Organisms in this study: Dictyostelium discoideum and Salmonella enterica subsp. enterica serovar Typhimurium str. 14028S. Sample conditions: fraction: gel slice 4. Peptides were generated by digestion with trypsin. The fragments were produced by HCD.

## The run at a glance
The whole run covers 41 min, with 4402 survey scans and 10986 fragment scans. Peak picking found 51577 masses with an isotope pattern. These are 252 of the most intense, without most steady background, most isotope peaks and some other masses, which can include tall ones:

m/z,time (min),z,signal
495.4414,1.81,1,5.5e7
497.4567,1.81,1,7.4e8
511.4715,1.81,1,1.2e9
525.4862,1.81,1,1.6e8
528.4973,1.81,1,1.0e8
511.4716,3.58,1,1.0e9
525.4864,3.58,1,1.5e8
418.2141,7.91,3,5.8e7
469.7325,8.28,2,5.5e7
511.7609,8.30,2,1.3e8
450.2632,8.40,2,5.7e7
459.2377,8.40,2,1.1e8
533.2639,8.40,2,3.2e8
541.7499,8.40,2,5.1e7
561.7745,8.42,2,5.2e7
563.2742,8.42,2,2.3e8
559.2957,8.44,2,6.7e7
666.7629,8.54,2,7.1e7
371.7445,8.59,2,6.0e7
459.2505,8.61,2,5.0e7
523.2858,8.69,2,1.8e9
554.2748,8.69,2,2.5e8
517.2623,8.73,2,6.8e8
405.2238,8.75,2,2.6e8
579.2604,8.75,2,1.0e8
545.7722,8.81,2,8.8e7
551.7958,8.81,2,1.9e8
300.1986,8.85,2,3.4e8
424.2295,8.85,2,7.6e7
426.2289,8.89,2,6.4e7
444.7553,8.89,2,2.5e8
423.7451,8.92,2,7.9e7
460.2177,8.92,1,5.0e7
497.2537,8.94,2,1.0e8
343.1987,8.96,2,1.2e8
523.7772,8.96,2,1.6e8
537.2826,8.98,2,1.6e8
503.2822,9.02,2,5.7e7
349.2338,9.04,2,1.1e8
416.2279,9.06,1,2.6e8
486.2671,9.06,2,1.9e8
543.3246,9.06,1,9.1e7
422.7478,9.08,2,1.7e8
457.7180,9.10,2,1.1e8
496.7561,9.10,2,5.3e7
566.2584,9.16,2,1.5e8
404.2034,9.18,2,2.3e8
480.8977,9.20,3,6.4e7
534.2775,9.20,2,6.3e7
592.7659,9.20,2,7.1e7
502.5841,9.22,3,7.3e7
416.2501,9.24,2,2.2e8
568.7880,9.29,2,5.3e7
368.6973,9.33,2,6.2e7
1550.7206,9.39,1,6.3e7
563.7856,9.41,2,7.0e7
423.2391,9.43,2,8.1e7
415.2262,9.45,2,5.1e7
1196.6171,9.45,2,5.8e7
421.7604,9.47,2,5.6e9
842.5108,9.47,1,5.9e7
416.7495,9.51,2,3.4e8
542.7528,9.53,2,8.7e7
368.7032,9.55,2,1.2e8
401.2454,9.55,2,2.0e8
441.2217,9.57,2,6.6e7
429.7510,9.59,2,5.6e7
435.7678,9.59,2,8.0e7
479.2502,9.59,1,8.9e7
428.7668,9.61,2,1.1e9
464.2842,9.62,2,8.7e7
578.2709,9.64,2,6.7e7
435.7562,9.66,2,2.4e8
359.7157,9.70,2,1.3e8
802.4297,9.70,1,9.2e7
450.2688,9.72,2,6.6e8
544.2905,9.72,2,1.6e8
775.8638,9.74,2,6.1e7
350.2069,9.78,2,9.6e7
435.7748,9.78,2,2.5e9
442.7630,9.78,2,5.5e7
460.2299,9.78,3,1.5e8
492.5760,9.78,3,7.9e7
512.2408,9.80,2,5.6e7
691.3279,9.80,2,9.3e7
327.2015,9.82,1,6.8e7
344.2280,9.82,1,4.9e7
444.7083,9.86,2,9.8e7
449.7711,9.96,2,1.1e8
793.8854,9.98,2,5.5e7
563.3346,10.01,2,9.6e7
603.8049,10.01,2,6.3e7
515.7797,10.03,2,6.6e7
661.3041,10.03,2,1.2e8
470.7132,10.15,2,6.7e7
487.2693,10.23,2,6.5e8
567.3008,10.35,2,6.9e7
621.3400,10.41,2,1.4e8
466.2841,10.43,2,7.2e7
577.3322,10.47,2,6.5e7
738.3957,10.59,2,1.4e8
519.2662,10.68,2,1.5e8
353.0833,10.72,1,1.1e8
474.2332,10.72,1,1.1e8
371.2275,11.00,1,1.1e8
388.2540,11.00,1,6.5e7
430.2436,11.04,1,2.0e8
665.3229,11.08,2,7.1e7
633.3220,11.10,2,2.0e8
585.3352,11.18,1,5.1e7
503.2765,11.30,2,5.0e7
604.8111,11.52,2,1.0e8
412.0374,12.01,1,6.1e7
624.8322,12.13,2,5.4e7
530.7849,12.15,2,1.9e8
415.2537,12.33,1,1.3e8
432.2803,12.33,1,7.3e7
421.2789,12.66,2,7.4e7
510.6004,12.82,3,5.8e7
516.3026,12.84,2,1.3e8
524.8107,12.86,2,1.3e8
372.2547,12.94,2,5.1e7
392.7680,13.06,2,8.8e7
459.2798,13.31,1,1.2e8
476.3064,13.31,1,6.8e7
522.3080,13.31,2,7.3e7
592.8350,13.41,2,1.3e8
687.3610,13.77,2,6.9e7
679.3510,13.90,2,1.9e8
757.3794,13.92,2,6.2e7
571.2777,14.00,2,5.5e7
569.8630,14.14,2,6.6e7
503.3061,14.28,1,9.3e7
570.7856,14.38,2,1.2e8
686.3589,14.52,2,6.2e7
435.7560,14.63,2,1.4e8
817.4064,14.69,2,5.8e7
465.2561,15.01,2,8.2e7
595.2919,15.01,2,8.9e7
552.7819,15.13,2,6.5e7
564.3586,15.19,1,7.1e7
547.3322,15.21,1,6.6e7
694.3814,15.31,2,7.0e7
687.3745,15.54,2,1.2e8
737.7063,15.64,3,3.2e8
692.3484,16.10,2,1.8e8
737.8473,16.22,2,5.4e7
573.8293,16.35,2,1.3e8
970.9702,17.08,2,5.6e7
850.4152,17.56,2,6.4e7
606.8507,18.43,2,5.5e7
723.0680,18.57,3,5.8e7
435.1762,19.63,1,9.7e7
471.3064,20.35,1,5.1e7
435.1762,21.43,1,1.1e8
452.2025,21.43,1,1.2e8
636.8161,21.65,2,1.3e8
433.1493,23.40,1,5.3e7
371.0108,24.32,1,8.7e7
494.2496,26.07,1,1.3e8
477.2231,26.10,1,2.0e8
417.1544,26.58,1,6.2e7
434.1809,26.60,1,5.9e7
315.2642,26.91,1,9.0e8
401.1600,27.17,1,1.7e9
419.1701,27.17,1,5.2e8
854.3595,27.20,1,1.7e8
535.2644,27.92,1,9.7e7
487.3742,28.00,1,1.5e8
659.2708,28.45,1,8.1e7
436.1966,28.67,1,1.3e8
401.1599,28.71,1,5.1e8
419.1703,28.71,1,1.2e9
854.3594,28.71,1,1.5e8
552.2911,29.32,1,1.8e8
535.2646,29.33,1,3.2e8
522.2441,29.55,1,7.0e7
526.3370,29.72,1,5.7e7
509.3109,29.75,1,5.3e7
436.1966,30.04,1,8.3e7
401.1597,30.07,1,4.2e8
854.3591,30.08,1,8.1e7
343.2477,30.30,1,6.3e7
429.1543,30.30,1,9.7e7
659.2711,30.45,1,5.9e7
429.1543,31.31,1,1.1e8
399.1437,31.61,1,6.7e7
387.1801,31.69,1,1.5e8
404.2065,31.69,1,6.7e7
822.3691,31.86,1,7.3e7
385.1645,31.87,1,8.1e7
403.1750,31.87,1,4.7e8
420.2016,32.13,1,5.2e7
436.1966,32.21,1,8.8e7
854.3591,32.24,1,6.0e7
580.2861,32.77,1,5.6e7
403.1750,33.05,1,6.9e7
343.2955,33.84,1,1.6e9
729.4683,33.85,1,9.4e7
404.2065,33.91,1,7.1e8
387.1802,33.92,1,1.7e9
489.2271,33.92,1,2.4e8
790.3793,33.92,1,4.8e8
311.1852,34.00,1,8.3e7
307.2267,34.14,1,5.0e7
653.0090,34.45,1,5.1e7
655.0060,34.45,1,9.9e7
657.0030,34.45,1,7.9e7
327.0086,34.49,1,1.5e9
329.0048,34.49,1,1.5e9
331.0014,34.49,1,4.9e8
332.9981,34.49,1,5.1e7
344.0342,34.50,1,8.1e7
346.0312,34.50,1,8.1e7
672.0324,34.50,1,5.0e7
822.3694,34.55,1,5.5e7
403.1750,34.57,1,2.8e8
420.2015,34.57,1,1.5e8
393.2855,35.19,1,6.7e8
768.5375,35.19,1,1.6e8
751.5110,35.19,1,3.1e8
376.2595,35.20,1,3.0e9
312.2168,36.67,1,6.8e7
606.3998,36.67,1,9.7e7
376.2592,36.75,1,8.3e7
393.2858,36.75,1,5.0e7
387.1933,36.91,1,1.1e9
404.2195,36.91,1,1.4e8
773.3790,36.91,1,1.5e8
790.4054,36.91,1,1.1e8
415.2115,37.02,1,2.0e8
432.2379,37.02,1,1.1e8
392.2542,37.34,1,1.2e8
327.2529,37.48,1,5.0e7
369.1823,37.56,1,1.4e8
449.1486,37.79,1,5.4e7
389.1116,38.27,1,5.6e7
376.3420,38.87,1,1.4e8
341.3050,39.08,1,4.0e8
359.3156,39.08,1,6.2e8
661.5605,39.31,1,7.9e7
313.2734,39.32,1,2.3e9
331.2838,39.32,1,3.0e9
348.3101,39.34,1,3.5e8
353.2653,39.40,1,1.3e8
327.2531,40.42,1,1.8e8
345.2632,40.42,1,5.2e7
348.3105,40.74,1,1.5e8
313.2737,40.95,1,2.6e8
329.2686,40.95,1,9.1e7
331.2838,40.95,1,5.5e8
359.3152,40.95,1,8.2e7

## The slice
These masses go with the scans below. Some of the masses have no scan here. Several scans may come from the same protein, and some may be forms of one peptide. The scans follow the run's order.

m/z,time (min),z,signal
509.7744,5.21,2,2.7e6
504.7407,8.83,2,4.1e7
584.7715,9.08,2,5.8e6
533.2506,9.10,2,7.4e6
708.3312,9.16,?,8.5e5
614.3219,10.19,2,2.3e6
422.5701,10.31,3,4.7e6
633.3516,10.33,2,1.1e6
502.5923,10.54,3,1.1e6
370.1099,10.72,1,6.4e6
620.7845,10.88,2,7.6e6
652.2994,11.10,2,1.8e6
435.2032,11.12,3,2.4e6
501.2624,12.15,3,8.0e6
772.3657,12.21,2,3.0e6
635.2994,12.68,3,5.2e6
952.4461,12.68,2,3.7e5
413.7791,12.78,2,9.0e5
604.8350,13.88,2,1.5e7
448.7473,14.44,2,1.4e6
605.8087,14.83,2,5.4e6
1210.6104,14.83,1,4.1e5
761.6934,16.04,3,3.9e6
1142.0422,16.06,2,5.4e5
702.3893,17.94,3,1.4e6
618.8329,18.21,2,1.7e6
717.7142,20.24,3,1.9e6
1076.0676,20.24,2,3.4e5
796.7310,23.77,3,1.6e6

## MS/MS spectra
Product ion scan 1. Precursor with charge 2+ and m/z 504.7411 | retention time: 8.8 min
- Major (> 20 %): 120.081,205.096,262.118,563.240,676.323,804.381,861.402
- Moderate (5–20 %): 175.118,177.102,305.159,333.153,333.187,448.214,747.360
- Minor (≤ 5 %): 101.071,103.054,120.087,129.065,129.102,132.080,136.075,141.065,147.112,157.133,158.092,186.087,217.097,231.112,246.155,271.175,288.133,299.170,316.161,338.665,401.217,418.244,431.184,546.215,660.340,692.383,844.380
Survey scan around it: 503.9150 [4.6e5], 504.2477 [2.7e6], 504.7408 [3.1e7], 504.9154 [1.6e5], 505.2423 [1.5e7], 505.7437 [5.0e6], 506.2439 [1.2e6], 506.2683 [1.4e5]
Likeliest peptide: FGGAIDDSAR - very strong, 99%
From: Probable ATP-citrate synthase (acly, Q54YA0)
Identified fragments:
m/z 175.118: y1 +R
m/z 246.155: y2 +A
m/z 333.187: y3 +S
m/z 448.214: y4 +D
m/z 563.240: y5 +D
m/z 676.323: y6 +I
m/z 338.665: y6²⁺
m/z 747.360: y7 +A
m/z 804.381: y8 +G
m/z 861.402: y9 +G
m/z 205.096: b2 +FG
m/z 262.118: b3 +G
m/z 333.153: b4 +A
m/z 158.092: y1-NH3
m/z 316.161: y3-NH3
m/z 431.184: y4-NH3
m/z 546.215: y5-NH3
m/z 844.380: y9-NH3
m/z 177.102: a2
m/z 305.159: a4
m/z 101.071: internal-GA-CO
m/z 129.065: internal-GA
m/z 186.087: internal-GGA
m/z 299.170: internal-GGAI
m/z 120.081: immonium F

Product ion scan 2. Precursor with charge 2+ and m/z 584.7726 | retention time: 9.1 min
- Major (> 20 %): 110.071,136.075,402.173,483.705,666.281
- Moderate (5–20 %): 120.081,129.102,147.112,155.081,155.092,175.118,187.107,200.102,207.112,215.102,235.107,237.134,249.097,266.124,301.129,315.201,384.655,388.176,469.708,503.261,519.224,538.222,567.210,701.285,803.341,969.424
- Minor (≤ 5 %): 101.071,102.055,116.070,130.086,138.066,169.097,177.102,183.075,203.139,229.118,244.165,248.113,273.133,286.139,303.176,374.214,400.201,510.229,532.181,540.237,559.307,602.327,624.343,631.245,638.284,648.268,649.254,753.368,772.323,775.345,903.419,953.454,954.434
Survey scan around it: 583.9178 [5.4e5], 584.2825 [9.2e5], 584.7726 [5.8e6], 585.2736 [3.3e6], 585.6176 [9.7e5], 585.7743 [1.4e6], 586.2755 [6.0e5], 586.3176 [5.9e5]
Likeliest peptide: HQADDVHYAL - very strong, 99%
From: Probable ATP-citrate synthase (acly, Q54YA0)
Identified fragments:
m/z 203.139: y2 +AL
m/z 503.261: y4 +HY
m/z 602.327: y5 +V
m/z 903.419: y8 +ADD
m/z 266.124: b2 +HQ
m/z 567.210: b5 +ADD
m/z 666.281: b6 +V
m/z 803.341: b7 +H
m/z 402.173: b7²⁺
m/z 483.705: b8²⁺ +Y
m/z 519.224: b9²⁺ +A
m/z 248.113: b2-H2O
m/z 249.097: b2-NH3
m/z 648.268: b6-H2O
m/z 649.254: b6-NH3
m/z 638.284: a6
m/z 775.345: a7
m/z 187.107: internal-DV-CO
m/z 200.102: internal-QA
m/z 207.112: internal-YA-CO
m/z 215.102: internal-DV
m/z 235.107: internal-YA
m/z 237.134: internal-VH
m/z 273.133: internal-HY-CO
m/z 301.129: internal-HY
m/z 101.071: immonium Q
m/z 110.071: immonium H
m/z 136.075: immonium Y

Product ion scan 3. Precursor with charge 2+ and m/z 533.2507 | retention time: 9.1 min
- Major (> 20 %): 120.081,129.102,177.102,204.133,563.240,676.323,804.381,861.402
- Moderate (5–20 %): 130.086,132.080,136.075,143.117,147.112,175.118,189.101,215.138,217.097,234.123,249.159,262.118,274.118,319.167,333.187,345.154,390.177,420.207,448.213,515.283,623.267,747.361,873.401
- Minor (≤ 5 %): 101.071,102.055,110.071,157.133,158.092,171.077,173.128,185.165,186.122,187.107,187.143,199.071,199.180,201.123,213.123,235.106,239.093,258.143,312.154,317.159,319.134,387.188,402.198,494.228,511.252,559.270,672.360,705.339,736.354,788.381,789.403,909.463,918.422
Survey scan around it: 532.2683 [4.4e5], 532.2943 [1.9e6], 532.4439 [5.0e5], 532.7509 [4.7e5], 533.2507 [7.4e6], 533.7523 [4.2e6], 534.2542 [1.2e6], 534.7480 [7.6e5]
Against scan 1, this peptide measures about 57.02 Da heavier. Recurring here: that scan's y1, y3, y4, y5, y6, y7, y8 and y9. Shifted by that mass: scan 1's b2 to 262.118, b4 to 390.177.
Likeliest peptide: [Carbamidomethyl]-FGGAIDDSAR - moderate, 70%
From: Probable ATP-citrate synthase (acly, Q54YA0), if the peptide is right
Identified fragments:
m/z 175.118: y1 +R
m/z 333.187: y3 +SA
m/z 448.213: y4 +D
m/z 563.240: y5 +D
m/z 676.323: y6 +I
m/z 747.361: y7 +A
m/z 804.381: y8 +G
m/z 861.402: y9 +G
m/z 262.118: b2 +[Carbamidomethyl]-FG
m/z 390.177: b4 +GA
m/z 158.092: y1-NH3
m/z 177.102: a1
m/z 234.123: a2
m/z 120.081: immonium F

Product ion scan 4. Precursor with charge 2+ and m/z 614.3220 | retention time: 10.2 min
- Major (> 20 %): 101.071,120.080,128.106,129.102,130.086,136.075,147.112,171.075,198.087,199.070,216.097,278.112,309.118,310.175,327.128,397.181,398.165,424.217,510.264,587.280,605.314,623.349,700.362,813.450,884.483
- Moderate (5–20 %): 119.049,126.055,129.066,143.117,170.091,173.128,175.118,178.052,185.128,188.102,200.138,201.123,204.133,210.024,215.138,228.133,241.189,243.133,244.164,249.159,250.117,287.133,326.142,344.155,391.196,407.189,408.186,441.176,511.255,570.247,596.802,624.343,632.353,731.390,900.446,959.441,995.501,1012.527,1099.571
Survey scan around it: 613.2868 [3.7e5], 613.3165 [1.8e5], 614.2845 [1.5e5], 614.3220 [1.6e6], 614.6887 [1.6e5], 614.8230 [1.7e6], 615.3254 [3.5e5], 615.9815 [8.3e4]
Likeliest peptide: QSQALIYNYK - very strong, 99%
From: Probable ATP-citrate synthase (acly, Q54YA0)
Identified fragments:
m/z 147.112: y1 +K
m/z 310.175: y2 +Y
m/z 424.217: y3 +N
m/z 587.280: y4 +Y
m/z 700.362: y5 +I
m/z 813.450: y6 +L
m/z 884.483: y7 +A
m/z 1099.571: y9 +SQ
m/z 216.097: b2 +QS
m/z 344.155: b3 +Q
m/z 129.102: y1-H2O
m/z 130.086: y1-NH3
m/z 407.189: y3-NH3
m/z 198.087: b2-H2O
m/z 199.070: b2-NH3
m/z 326.142: b3-H2O
m/z 327.128: b3-NH3
m/z 397.181: b4-H2O
m/z 398.165: b4-NH3
m/z 510.264: b5-H2O
m/z 623.349: b6-H2O
m/z 900.446: b8-H2O
m/z 101.071: a1
m/z 188.102: a2
m/z 605.314: p-H2O²⁺
m/z 185.128: internal-AL
m/z 250.117: internal-YN-CO
m/z 278.112: internal-YN
m/z 287.133: internal-SQA
m/z 391.196: internal-IYN
m/z 441.176: internal-YNY
m/z 136.075: immonium Y

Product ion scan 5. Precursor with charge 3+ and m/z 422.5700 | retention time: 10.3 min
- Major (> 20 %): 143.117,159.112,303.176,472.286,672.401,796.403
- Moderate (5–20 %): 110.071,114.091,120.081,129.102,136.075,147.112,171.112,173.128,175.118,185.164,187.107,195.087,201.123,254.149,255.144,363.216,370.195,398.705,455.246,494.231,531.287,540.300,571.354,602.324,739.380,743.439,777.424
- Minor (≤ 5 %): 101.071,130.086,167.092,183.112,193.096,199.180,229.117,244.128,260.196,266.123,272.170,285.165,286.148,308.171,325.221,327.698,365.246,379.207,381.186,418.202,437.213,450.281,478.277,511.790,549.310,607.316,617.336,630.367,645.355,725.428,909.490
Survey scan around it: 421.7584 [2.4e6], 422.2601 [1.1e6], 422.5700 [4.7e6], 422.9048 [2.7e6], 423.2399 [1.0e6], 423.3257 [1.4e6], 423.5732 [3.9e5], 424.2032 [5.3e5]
Likeliest peptide: SVGLIGHALDQR - very strong, 99%
From: Probable ATP-citrate synthase (acly, Q54YA0)
Identified fragments:
m/z 175.118: y1 +R
m/z 303.176: y2 +Q
m/z 418.202: y3 +D
m/z 531.287: y4 +L
m/z 602.324: y5 +A
m/z 739.380: y6 +H
m/z 370.195: y6²⁺
m/z 796.403: y7 +G
m/z 398.705: y7²⁺
m/z 909.490: y8 +I
m/z 455.246: y8²⁺
m/z 511.790: y9²⁺ +L
m/z 540.300: y10²⁺ +G
m/z 187.107: b2 +SV
m/z 244.128: b3 +G
m/z 285.165: y2-H2O
m/z 286.148: y2-NH3
m/z 159.112: a2
m/z 167.092: internal-GH-CO
m/z 195.087: internal-GH
m/z 201.123: internal-LD-CO
m/z 229.117: internal-LD
m/z 266.123: internal-GHA
m/z 308.171: internal-IGH
m/z 379.207: internal-IGHA
m/z 437.213: internal-HALD
m/z 101.071: immonium Q
m/z 110.071: immonium H
Looks chimeric with: VATVSLPR/2 at m/z 421.76, with b2 171.112, y2 272.170, y4 472.286, y5 571.354, y6 672.401, y7 743.439

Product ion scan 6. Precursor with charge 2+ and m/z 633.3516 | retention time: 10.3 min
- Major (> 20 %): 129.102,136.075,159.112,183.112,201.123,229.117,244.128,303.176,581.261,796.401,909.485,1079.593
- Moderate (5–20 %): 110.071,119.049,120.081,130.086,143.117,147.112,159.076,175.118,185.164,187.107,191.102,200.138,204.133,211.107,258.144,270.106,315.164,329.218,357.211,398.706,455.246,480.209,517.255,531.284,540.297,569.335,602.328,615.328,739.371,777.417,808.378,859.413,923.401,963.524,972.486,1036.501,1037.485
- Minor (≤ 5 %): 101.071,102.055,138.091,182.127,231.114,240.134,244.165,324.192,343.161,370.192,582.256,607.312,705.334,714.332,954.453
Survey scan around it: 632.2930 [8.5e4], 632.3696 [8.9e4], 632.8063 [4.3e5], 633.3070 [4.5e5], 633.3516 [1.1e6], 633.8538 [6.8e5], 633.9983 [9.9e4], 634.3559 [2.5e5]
The same neutral mass as scan 5, in a different charge state and at about the same time. Recurring here: that scan's y5, y6, y6²⁺, y7, y7²⁺, y8, y8²⁺ and y10²⁺.
Likeliest peptide: SVGLIGHALDQR - very strong, 99%
From: Probable ATP-citrate synthase (acly, Q54YA0)
Identified fragments:
m/z 175.118: y1 +R
m/z 303.176: y2 +Q
m/z 531.284: y4 +LD
m/z 602.328: y5 +A
m/z 739.371: y6 +H
m/z 370.192: y6²⁺
m/z 796.401: y7 +G
m/z 398.706: y7²⁺
m/z 909.485: y8 +I
m/z 455.246: y8²⁺
m/z 1079.593: y10 +GL
m/z 540.297: y10²⁺
m/z 187.107: b2 +SV
m/z 244.128: b3 +G
m/z 357.211: b4 +L
m/z 963.524: b10
m/z 159.112: a2
m/z 329.218: a4
m/z 201.123: internal-LD-CO
m/z 229.117: internal-LD
m/z 101.071: immonium Q
m/z 110.071: immonium H

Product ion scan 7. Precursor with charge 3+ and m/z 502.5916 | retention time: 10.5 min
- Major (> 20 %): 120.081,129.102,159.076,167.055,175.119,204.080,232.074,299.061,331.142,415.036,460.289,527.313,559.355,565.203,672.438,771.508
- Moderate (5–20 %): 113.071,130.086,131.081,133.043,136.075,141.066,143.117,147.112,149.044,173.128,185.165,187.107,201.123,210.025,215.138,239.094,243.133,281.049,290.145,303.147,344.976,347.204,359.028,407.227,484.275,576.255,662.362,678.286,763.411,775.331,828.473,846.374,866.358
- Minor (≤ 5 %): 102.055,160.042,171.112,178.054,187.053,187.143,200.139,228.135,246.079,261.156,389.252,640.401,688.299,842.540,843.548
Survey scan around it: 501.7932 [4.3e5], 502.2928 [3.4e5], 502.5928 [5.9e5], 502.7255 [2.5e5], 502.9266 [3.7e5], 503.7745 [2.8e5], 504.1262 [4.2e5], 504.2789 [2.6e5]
Likeliest peptide: KPTSIISTIC[Carbamidomethyl]DDR - strong, 90%
From: Probable ATP-citrate synthase (acly, Q54YA0)
Identified fragments:
m/z 175.119: y1 +R
m/z 290.145: y2 +D
m/z 565.203: y4 +C[Carbamidomethyl]D
m/z 678.286: y5 +I
m/z 866.358: y7 +ST
m/z 527.313: b5
m/z 640.401: b6 +I
m/z 828.473: b8 +ST
m/z 133.043: immonium C(cam)

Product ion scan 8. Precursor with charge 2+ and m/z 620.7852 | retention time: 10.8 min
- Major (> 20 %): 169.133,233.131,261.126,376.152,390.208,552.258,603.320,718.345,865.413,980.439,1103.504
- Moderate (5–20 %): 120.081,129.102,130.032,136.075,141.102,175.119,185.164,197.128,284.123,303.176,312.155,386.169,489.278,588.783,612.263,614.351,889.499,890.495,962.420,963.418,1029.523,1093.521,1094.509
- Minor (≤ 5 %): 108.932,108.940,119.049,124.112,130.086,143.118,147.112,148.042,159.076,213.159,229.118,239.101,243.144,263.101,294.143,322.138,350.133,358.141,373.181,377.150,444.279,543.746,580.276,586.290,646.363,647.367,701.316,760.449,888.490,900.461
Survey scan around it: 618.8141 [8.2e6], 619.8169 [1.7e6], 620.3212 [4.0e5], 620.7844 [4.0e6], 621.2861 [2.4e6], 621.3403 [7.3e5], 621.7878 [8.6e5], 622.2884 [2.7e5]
Likeliest peptide: M[Oxidation]LDFDNVSQR - very strong, 99%
From: Probable ATP-citrate synthase (acly, Q54YA0)
Identified fragments:
m/z 175.119: y1 +R
m/z 303.176: y2 +Q
m/z 390.208: y3 +S
m/z 489.278: y4 +V
m/z 603.320: y5 +N
m/z 718.345: y6 +D
m/z 865.413: y7 +F
m/z 980.439: y8 +D
m/z 1093.521: y9 +L
m/z 261.126: b2 +M[Oxidation]L
m/z 376.152: b3 +D
m/z 373.181: y3-NH3
m/z 586.290: y5-NH3
m/z 701.316: y6-NH3
m/z 962.420: y8-H2O
m/z 963.418: y8-NH3
m/z 197.128: b2-CH4SO
m/z 312.155: b3-CH4SO
m/z 358.141: b3-H2O
m/z 233.131: a2
m/z 588.783: p-CH4SO²⁺
m/z 229.118: internal-LD
m/z 263.101: internal-DF
m/z 120.081: immonium F

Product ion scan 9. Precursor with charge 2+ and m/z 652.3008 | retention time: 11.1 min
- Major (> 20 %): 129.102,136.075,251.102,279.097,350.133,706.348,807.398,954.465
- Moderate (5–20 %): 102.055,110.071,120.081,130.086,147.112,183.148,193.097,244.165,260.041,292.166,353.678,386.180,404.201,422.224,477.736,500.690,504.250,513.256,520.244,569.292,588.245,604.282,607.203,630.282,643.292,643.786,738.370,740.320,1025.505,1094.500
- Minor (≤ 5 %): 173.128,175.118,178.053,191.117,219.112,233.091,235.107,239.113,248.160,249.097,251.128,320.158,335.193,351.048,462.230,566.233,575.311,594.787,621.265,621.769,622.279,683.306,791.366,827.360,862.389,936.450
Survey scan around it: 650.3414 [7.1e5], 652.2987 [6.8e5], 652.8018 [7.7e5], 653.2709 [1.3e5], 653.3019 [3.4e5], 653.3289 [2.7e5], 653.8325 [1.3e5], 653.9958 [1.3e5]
Likeliest peptide: DYAFTHFSSTK - very strong, 99%
From: Probable ATP-citrate synthase (acly, Q54YA0)
Identified fragments:
m/z 147.112: y1 +K
m/z 248.160: y2 +T
m/z 335.193: y3 +S
m/z 422.224: y4 +S
m/z 569.292: y5 +F
m/z 706.348: y6 +H
m/z 353.678: y6²⁺
m/z 807.398: y7 +T
m/z 404.201: y7²⁺
m/z 954.465: y8 +F
m/z 477.736: y8²⁺
m/z 1025.505: y9 +A
m/z 513.256: y9²⁺
m/z 594.787: y10²⁺ +Y
m/z 279.097: b2 +DY
m/z 350.133: b3 +A
m/z 129.102: y1-H2O
m/z 130.086: y1-NH3
m/z 936.450: y8-H2O
m/z 504.250: y9-H2O²⁺
m/z 251.102: a2
m/z 643.292: p-H2O²⁺
m/z 643.786: p-NH3²⁺
m/z 191.117: internal-AF-CO
m/z 219.112: internal-AF
m/z 235.107: internal-YA
m/z 239.113: internal-TH
m/z 320.158: internal-AFT
m/z 386.180: internal-FTH
m/z 110.071: immonium H
m/z 120.081: immonium F
m/z 136.075: immonium Y

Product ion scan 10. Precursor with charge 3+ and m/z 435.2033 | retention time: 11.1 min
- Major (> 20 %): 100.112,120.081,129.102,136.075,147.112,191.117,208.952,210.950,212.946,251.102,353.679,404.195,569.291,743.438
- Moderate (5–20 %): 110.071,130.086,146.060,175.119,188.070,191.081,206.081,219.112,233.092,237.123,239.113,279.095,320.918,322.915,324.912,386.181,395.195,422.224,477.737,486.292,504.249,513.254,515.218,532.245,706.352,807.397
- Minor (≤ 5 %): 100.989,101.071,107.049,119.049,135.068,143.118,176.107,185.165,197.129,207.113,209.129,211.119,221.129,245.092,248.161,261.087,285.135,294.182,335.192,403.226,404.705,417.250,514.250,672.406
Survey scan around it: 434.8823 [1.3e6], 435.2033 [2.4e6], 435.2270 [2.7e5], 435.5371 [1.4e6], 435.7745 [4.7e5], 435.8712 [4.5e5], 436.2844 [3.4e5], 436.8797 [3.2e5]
The same neutral mass as scan 9, in a different charge state and at about the same time. Shared peaks include scan 9's y3, y4, y5, y6, y6²⁺, y7, y8²⁺ and y9²⁺.
Likeliest peptide: DYAFTHFSSTK - very strong, 99%
From: Probable ATP-citrate synthase (acly, Q54YA0)
Identified fragments:
m/z 147.112: y1 +K
m/z 248.161: y2 +T
m/z 335.192: y3 +S
m/z 422.224: y4 +S
m/z 569.291: y5 +F
m/z 706.352: y6 +H
m/z 353.679: y6²⁺
m/z 807.397: y7 +T
m/z 477.737: y8²⁺ +F
m/z 513.254: y9²⁺ +A
m/z 279.095: b2 +DY
m/z 129.102: y1-H2O
m/z 130.086: y1-NH3
m/z 395.195: y7-H2O²⁺
m/z 504.249: y9-H2O²⁺
m/z 261.087: b2-H2O
m/z 251.102: a2
m/z 191.117: internal-AF-CO
m/z 211.119: internal-TH-CO
m/z 219.112: internal-AF
m/z 239.113: internal-TH
m/z 285.135: internal-HF
m/z 386.181: internal-FTH
m/z 110.071: immonium H
m/z 120.081: immonium F
m/z 136.075: immonium Y

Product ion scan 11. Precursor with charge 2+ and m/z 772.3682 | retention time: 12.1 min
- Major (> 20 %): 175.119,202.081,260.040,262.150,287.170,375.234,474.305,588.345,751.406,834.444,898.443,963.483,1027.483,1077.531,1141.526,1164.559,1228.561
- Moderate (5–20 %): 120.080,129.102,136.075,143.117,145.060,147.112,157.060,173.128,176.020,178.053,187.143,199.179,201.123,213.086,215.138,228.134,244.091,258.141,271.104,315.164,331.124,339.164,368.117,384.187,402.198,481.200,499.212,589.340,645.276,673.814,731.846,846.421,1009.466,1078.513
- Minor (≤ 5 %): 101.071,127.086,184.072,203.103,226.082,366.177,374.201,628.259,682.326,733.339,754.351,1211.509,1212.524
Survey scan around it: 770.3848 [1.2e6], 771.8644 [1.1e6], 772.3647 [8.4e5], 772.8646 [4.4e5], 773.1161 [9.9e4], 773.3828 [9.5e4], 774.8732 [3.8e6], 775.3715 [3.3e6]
Likeliest peptide: SGGLSNEM[Oxidation]YNVLSR with an M+1 precursor - very strong, 99%
From: Probable ATP-citrate synthase (acly, Q54YA0)
Identified fragments:
m/z 175.119: y1 +R
m/z 262.150: y2 +S
m/z 375.234: y3 +L
m/z 474.305: y4 +V
m/z 588.345: y5 +N
m/z 751.406: y6 +Y
m/z 898.443: y7 +M[Oxidation]
m/z 1027.483: y8 +E
m/z 1141.526: y9 +N
m/z 1228.561: y10 +S
m/z 145.060: b2 +SG
m/z 202.081: b3 +G
m/z 315.164: b4 +L
m/z 402.198: b5 +S
m/z 645.276: b7 +NE
m/z 834.444: y7-CH4SO
m/z 963.483: y8-CH4SO
m/z 1009.466: y8-H2O
m/z 1077.531: y9-CH4SO
m/z 1164.559: y10-CH4SO
m/z 184.072: b3-H2O
m/z 384.187: b5-H2O
m/z 499.212: b6-NH3
m/z 628.259: b7-NH3
m/z 287.170: a4
m/z 374.201: a5
m/z 173.128: internal-LS-CO
m/z 201.123: internal-LS
m/z 226.082: internal-NE-H2O
m/z 228.134: internal-GGL
m/z 244.091: internal-NE
m/z 258.141: internal-GLS
m/z 331.124: internal-SNE
m/z 136.075: immonium Y

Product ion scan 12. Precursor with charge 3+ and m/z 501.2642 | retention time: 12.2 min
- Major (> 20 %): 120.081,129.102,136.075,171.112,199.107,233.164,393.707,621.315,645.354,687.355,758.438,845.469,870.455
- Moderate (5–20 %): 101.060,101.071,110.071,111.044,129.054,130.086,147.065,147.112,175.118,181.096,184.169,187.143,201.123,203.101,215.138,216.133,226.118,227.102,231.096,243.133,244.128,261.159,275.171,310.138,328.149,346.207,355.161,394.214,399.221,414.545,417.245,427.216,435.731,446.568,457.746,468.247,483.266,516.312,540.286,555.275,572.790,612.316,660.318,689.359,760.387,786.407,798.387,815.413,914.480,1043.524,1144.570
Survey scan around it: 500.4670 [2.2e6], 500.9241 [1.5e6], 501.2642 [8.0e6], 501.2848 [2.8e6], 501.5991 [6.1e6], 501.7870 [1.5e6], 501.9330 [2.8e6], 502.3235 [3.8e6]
Likeliest peptide: IFPTEVQFGHAGAK - very strong, 99%
From: Probable ATP-citrate synthase (acly, Q54YA0)
Identified fragments:
m/z 147.112: y1 +K
m/z 275.171: y3 +GA
m/z 346.207: y4 +A
m/z 483.266: y5 +H
m/z 540.286: y6 +G
m/z 687.355: y7 +F
m/z 815.413: y8 +Q
m/z 914.480: y9 +V
m/z 457.746: y9²⁺
m/z 1043.524: y10 +E
m/z 1144.570: y11 +T
m/z 572.790: y11²⁺
m/z 621.315: y12²⁺ +P
m/z 414.545: y12³⁺
m/z 261.159: b2 +IF
m/z 129.102: y1-H2O
m/z 130.086: y1-NH3
m/z 201.123: y2-NH3
m/z 798.387: y8-NH3
m/z 612.316: y12-H2O²⁺
m/z 233.164: a2
m/z 310.138: internal-PTE-H2O
m/z 328.149: internal-PTE
m/z 427.216: internal-PTEV
m/z 555.275: internal-PTEVQ
m/z 101.071: immonium Q
m/z 110.071: immonium H
m/z 120.081: immonium F

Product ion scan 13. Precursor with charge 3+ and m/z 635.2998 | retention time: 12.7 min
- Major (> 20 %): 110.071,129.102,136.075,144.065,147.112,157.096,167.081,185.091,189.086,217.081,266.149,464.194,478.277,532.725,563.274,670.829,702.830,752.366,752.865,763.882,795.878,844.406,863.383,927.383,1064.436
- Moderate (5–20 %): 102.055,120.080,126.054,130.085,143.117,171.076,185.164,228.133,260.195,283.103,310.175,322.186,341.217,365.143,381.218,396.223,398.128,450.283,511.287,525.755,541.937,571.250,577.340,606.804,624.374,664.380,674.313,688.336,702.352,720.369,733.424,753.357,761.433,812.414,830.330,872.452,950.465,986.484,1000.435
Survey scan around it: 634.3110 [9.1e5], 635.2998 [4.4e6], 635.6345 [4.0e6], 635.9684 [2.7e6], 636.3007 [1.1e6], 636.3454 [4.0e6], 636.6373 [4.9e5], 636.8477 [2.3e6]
Likeliest peptide: DTPSVGGLIHPGSDGGM[Oxidation]YK - very strong, 99%
From: Probable ATP-citrate synthase (acly, Q54YA0)
Identified fragments:
m/z 147.112: y1 +K
m/z 310.175: y2 +Y
m/z 571.250: y5 +GGM[Oxidation]
m/z 830.330: y8 +GSD
m/z 927.383: y9 +P
m/z 464.194: y9²⁺
m/z 1064.436: y10 +H
m/z 532.725: y10²⁺
m/z 674.313: y13²⁺ +GLI
m/z 702.830: y14²⁺ +G
m/z 752.366: y15²⁺ +V
m/z 795.878: y16²⁺ +S
m/z 844.406: y17²⁺ +P
m/z 563.274: y17³⁺
m/z 217.081: b2 +DT
m/z 129.102: y1-H2O
m/z 130.085: y1-NH3
m/z 863.383: y9-CH4SO
m/z 670.829: y14-CH4SO²⁺
m/z 720.369: y15-CH4SO²⁺
m/z 763.882: y16-CH4SO²⁺
m/z 189.086: a2
m/z 157.096: internal-VG
m/z 167.081: internal-PS-H2O
m/z 185.091: internal-PS
m/z 228.133: internal-GGL
m/z 341.217: internal-GGLI
m/z 511.287: internal-PSVGGL
m/z 110.071: immonium H
m/z 136.075: immonium Y
m/z 752.865: y15²⁺ isotope

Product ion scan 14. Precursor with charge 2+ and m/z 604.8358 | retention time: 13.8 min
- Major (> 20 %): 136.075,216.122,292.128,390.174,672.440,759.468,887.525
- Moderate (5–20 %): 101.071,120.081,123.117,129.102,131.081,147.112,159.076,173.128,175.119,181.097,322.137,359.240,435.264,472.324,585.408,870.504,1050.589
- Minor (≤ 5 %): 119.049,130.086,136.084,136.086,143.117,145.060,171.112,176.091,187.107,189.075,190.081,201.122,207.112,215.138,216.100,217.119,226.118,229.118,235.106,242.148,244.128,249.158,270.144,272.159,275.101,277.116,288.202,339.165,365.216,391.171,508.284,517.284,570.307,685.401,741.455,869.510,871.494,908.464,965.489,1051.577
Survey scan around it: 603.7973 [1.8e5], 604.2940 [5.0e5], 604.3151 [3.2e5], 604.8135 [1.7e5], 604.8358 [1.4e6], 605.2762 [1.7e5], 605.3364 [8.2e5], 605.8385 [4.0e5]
Likeliest peptide: SAYQSSLLALR - very strong, 99%
From: Probable ATP-citrate synthase (acly, Q54YA0)
Identified fragments:
m/z 175.119: y1 +R
m/z 288.202: y2 +L
m/z 359.240: y3 +A
m/z 472.324: y4 +L
m/z 585.408: y5 +L
m/z 672.440: y6 +S
m/z 759.468: y7 +S
m/z 887.525: y8 +Q
m/z 1050.589: y9 +Y
m/z 159.076: b2 +SA
m/z 322.137: b3 +Y
m/z 741.455: y7-H2O
m/z 869.510: y8-H2O
m/z 870.504: y8-NH3
m/z 435.264: y8-H2O²⁺
m/z 517.284: y9-NH3²⁺
m/z 131.081: a2
m/z 173.128: internal-SL-CO
m/z 201.122: internal-SL
m/z 207.112: internal-AY-CO
m/z 235.106: internal-AY
m/z 292.128: internal-YQ
m/z 101.071: immonium Q
m/z 136.075: immonium Y

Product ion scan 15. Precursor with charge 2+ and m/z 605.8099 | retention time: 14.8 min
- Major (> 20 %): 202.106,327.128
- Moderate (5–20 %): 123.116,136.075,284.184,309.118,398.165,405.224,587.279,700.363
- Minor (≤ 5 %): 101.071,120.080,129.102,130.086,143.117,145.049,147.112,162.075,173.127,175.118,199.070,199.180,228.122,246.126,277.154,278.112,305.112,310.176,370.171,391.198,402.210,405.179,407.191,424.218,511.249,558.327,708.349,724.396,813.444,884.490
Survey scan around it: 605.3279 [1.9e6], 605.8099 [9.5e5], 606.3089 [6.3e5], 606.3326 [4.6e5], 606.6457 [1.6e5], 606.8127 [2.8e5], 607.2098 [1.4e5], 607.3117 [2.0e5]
Against scan 4, this peptide measures about 17.02 Da lighter. The peaks in common include that scan's y1, y2, y3, y4, y5, y6 and y7. Shifted by that mass: that scan's b2 to 199.070, b3 to 327.128.
Likeliest peptide: [Gln->pyro-Glu]-QSQALIYNYK - very strong, 99%
From: Probable ATP-citrate synthase (acly, Q54YA0)
Identified fragments:
m/z 147.112: y1 +K
m/z 310.176: y2 +Y
m/z 424.218: y3 +N
m/z 587.279: y4 +Y
m/z 700.363: y5 +I
m/z 813.444: y6 +L
m/z 884.490: y7 +A
m/z 199.070: b2 +[Gln->pyro-Glu]-QS
m/z 327.128: b3 +Q
m/z 398.165: b4 +A
m/z 511.249: b5 +L
m/z 129.102: y1-H2O
m/z 130.086: y1-NH3
m/z 407.191: y3-NH3
m/z 309.118: b3-H2O
m/z 370.171: a4
m/z 391.198: internal-IYN
m/z 101.071: immonium Q
m/z 136.075: immonium Y

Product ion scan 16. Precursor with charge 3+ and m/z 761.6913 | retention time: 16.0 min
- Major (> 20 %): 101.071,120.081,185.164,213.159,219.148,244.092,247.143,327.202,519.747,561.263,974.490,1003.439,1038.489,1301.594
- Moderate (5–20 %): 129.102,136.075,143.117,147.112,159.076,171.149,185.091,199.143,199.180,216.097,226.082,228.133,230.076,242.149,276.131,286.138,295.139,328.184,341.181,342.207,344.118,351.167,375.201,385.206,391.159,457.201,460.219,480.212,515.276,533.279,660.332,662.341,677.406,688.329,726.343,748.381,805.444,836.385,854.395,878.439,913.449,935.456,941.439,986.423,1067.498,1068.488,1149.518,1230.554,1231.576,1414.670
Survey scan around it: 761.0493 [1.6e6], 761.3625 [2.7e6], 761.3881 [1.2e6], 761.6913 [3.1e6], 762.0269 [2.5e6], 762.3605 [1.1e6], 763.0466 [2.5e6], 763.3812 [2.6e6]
Likeliest peptide: VFQDAVDNNLQ[Deamidated]PSQFVEGM[Oxidation]K - weak, 55% / VFQDAVDNN[Deamidated]LQPSQFVEGM[Oxidation]K - very weak, 15% / VFQDAVDN[Deamidated]NLQPSQFVEGM[Oxidation]K - very weak, 15% / VFQDAVDNNLQPSQFVEGM[Oxidation]K with an M+1 precursor - very weak, 5%
The extra dalton could be deamidation or an isotope peak.
From: Probable ATP-citrate synthase (acly, Q54YA0)
Identified fragments (first sequence):
m/z 147.112: y1 +K
m/z 351.167: y3 +GM[Oxidation]
m/z 480.212: y4 +E
m/z 726.343: y6 +FV
m/z 854.395: y7 +Q
m/z 941.439: y8 +S
m/z 1038.489: y9 +P
m/z 519.747: y9²⁺
m/z 247.143: b2 +VF
m/z 375.201: b3 +Q
m/z 561.263: b5 +DA
m/z 660.332: b6 +V
m/z 1003.439: b9 +DNN
m/z 129.102: y1-H2O
m/z 515.276: y5-CH4SO
m/z 836.385: y7-H2O
m/z 974.490: y9-CH4SO
m/z 1149.518: y10-H2O
m/z 986.423: b9-NH3
m/z 219.148: a2
m/z 286.138: internal-DAV
m/z 344.118: internal-DNN
m/z 391.159: internal-FQD
m/z 457.201: internal-DNNL
m/z 460.219: internal-PSQF
m/z 688.329: internal-PSQFVE
m/z 101.071: immonium Q
m/z 120.081: immonium F

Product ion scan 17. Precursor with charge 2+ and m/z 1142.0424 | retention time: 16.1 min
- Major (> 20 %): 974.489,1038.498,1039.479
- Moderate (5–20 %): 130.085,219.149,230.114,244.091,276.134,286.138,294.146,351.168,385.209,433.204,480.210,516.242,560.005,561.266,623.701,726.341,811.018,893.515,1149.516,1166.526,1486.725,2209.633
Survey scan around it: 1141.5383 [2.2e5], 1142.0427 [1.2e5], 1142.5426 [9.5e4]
Likeliest peptide: VFQDAVDNNLQPSQFVEGM[Oxidation]K with an M+1 precursor - strong, 90%
From: Probable ATP-citrate synthase (acly, Q54YA0)
Identified fragments:
m/z 294.146: y2 +M[Oxidation]K
m/z 351.168: y3 +G
m/z 480.210: y4 +E
m/z 726.341: y6 +FV
m/z 1038.498: y9 +PSQ
m/z 1166.526: y10 +Q
m/z 561.266: b5
m/z 130.085: y1-NH3
m/z 276.134: y2-H2O
m/z 974.489: y9-CH4SO
m/z 1149.516: y10-NH3
m/z 219.149: a2
m/z 244.091: internal-QD
m/z 286.138: internal-DAV
m/z 433.204: internal-FVEG

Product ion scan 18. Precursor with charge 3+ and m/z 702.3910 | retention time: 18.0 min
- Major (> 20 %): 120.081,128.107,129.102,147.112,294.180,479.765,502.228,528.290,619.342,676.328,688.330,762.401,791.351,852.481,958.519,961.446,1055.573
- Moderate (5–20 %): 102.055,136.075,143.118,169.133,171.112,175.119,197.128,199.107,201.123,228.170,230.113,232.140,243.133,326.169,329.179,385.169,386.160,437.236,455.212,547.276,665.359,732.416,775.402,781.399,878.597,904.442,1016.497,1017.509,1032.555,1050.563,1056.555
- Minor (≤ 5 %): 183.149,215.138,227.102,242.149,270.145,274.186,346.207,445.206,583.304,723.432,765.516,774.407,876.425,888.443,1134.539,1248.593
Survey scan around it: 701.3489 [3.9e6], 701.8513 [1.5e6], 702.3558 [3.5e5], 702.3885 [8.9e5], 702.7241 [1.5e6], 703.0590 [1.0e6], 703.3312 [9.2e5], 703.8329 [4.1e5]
Likeliest peptide: GLVKPVEEPTPPELPLDFK - very strong, 99%
From: Probable ATP-citrate synthase (acly, Q54YA0)
Identified fragments:
m/z 147.112: y1 +K
m/z 294.180: y2 +F
m/z 619.342: y5 +PLD
m/z 732.416: y6 +L
m/z 958.519: y8 +PE
m/z 479.765: y8²⁺
m/z 1055.573: y9 +P
m/z 528.290: y9²⁺
m/z 171.112: b2 +GL
m/z 723.432: b7
m/z 852.481: b8 +E
m/z 129.102: y1-H2O
m/z 143.118: a2
m/z 169.133: internal-PV-CO
m/z 197.128: internal-PV
m/z 199.107: internal-PT
m/z 215.138: internal-EL-CO
m/z 227.102: internal-EP
m/z 228.170: internal-VK
m/z 243.133: internal-EL
m/z 326.169: internal-PVE
m/z 437.236: internal-PPEL
m/z 455.212: internal-PVEE
m/z 102.055: immonium E
m/z 120.081: immonium F

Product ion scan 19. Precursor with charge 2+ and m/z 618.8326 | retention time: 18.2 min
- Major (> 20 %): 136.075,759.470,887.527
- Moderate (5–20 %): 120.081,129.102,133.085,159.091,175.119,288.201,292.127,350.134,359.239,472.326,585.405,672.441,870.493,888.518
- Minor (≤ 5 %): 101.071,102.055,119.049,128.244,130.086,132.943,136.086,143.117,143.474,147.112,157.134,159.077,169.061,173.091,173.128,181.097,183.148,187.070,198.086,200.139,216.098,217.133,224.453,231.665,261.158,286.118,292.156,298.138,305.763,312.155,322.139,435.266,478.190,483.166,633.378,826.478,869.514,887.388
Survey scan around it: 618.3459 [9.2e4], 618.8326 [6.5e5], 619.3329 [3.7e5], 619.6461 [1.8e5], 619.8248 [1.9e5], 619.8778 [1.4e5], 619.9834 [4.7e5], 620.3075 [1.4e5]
Against scan 14, this peptide measures about 27.99 Da heavier. Recurring here: scan 14's y1, y2, y3, y4, y5, y6, y7 and y8. Moved by the same mass: scan 14's b2 to 187.070, b3 to 350.134.
Likeliest peptide: [Formyl]-SAYQSSLLALR - moderate, 80% / S[Formyl]AYQSSLLALR - very weak, 5%
The peaks do not settle the modification site.
From: Probable ATP-citrate synthase (acly, Q54YA0)
Identified fragments (first sequence):
m/z 175.119: y1 +R
m/z 288.201: y2 +L
m/z 359.239: y3 +A
m/z 472.326: y4 +L
m/z 585.405: y5 +L
m/z 672.441: y6 +S
m/z 759.470: y7 +S
m/z 887.527: y8 +Q
m/z 187.070: b2 +[Formyl]-SA
m/z 350.134: b3 +Y
m/z 478.190: b4 +Q
m/z 869.514: y8-H2O
m/z 870.493: y8-NH3
m/z 435.266: y8-H2O²⁺
m/z 169.061: b2-H2O
m/z 159.077: a2
m/z 322.139: a3
m/z 198.086: internal-QS-H2O
m/z 216.098: internal-QS
m/z 292.127: internal-YQ
m/z 101.071: immonium Q
m/z 136.075: immonium Y

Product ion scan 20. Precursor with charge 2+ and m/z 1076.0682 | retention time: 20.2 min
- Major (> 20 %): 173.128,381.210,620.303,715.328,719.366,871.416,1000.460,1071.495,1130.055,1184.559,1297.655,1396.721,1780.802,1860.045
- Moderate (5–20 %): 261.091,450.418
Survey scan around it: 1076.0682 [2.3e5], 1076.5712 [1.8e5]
Likeliest peptide: EPSIQTVVIIAEGVPENEAR - strong, 90%
From: Probable ATP-citrate synthase (acly, Q54YA0)
Identified fragments:
m/z 715.328: y6
m/z 871.416: y8 +GV
m/z 1000.460: y9 +E
m/z 1071.495: y10 +A
m/z 1297.655: y12 +II
m/z 1396.721: y13 +V

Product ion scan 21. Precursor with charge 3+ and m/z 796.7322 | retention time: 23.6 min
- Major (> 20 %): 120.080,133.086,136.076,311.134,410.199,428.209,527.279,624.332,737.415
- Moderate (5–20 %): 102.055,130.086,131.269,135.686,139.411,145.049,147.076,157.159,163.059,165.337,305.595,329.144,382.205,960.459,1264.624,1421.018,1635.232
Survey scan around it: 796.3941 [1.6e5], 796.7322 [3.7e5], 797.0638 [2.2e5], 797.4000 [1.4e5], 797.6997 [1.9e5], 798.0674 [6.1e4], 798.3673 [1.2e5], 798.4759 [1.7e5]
Likeliest peptide: EAGAVVPTSFEDFSNVIAATYAK with an M+1 precursor - weak, 60%
From: Probable ATP-citrate synthase (acly, Q54YA0), if the peptide is right
Identified fragments:
m/z 737.415: y7
m/z 329.144: b4
m/z 428.209: b5 +V
m/z 527.279: b6 +V
m/z 624.332: b7 +P
m/z 130.086: y1-NH3
m/z 311.134: b4-H2O
m/z 410.199: b5-H2O
m/z 102.055: a1
m/z 120.080: immonium F
m/z 136.076: immonium Y

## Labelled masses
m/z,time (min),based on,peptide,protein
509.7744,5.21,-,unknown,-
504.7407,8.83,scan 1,FGGAIDDSAR,acly
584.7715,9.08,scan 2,HQADDVHYAL,acly
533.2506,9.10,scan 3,[Carbamidomethyl]-FGGAIDDSAR (uncertain),"acly, if the peptide is right"
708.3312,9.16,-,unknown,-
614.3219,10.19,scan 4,QSQALIYNYK,acly
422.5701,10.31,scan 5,SVGLIGHALDQR,acly
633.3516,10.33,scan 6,SVGLIGHALDQR,acly
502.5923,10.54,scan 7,KPTSIISTIC[Carbamidomethyl]DDR,acly
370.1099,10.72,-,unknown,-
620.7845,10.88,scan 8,M[Oxidation]LDFDNVSQR,acly
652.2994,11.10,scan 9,DYAFTHFSSTK,acly
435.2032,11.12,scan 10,DYAFTHFSSTK,acly
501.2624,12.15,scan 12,IFPTEVQFGHAGAK,acly
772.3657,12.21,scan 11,SGGLSNEM[Oxidation]YNVLSR with an M+1 precursor,acly
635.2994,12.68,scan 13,DTPSVGGLIHPGSDGGM[Oxidation]YK,acly
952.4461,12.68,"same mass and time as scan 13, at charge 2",DTPSVGGLIHPGSDGGM[Oxidation]YK,acly
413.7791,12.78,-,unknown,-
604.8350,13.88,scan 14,SAYQSSLLALR,acly
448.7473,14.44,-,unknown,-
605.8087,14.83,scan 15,[Gln->pyro-Glu]-QSQALIYNYK,acly
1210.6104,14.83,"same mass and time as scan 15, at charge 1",[Gln->pyro-Glu]-QSQALIYNYK,acly
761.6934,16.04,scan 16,VFQDAVDNNLQ[Deamidated]PSQFVEGM[Oxidation]K (uncertain),acly
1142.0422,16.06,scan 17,VFQDAVDNNLQPSQFVEGM[Oxidation]K with an M+1 precursor,acly
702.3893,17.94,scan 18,GLVKPVEEPTPPELPLDFK,acly
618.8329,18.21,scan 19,[Formyl]-SAYQSSLLALR (site uncertain),acly
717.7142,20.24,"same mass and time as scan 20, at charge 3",EPSIQTVVIIAEGVPENEAR,acly
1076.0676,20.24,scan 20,EPSIQTVVIIAEGVPENEAR,acly
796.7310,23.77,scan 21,EAGAVVPTSFEDFSNVIAATYAK with an M+1 precursor (uncertain),"acly, if the peptide is right"

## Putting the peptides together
- Scans 1, 2, 4, 5, 6, 7, 8, 9, 10, 11, 12, 13, 14, 15, 16, 17, 18, 19 and 20: 14 peptides of Probable ATP-citrate synthase (acly, Q54YA0). These scans cover residues 23-32, 39-67, 104-134, 190-203, 278-291, 335-353, 363-375, 462-491, 519-529, 593-604 and 613-622 of its 622 residues. Scans 3 and 21 may belong here too.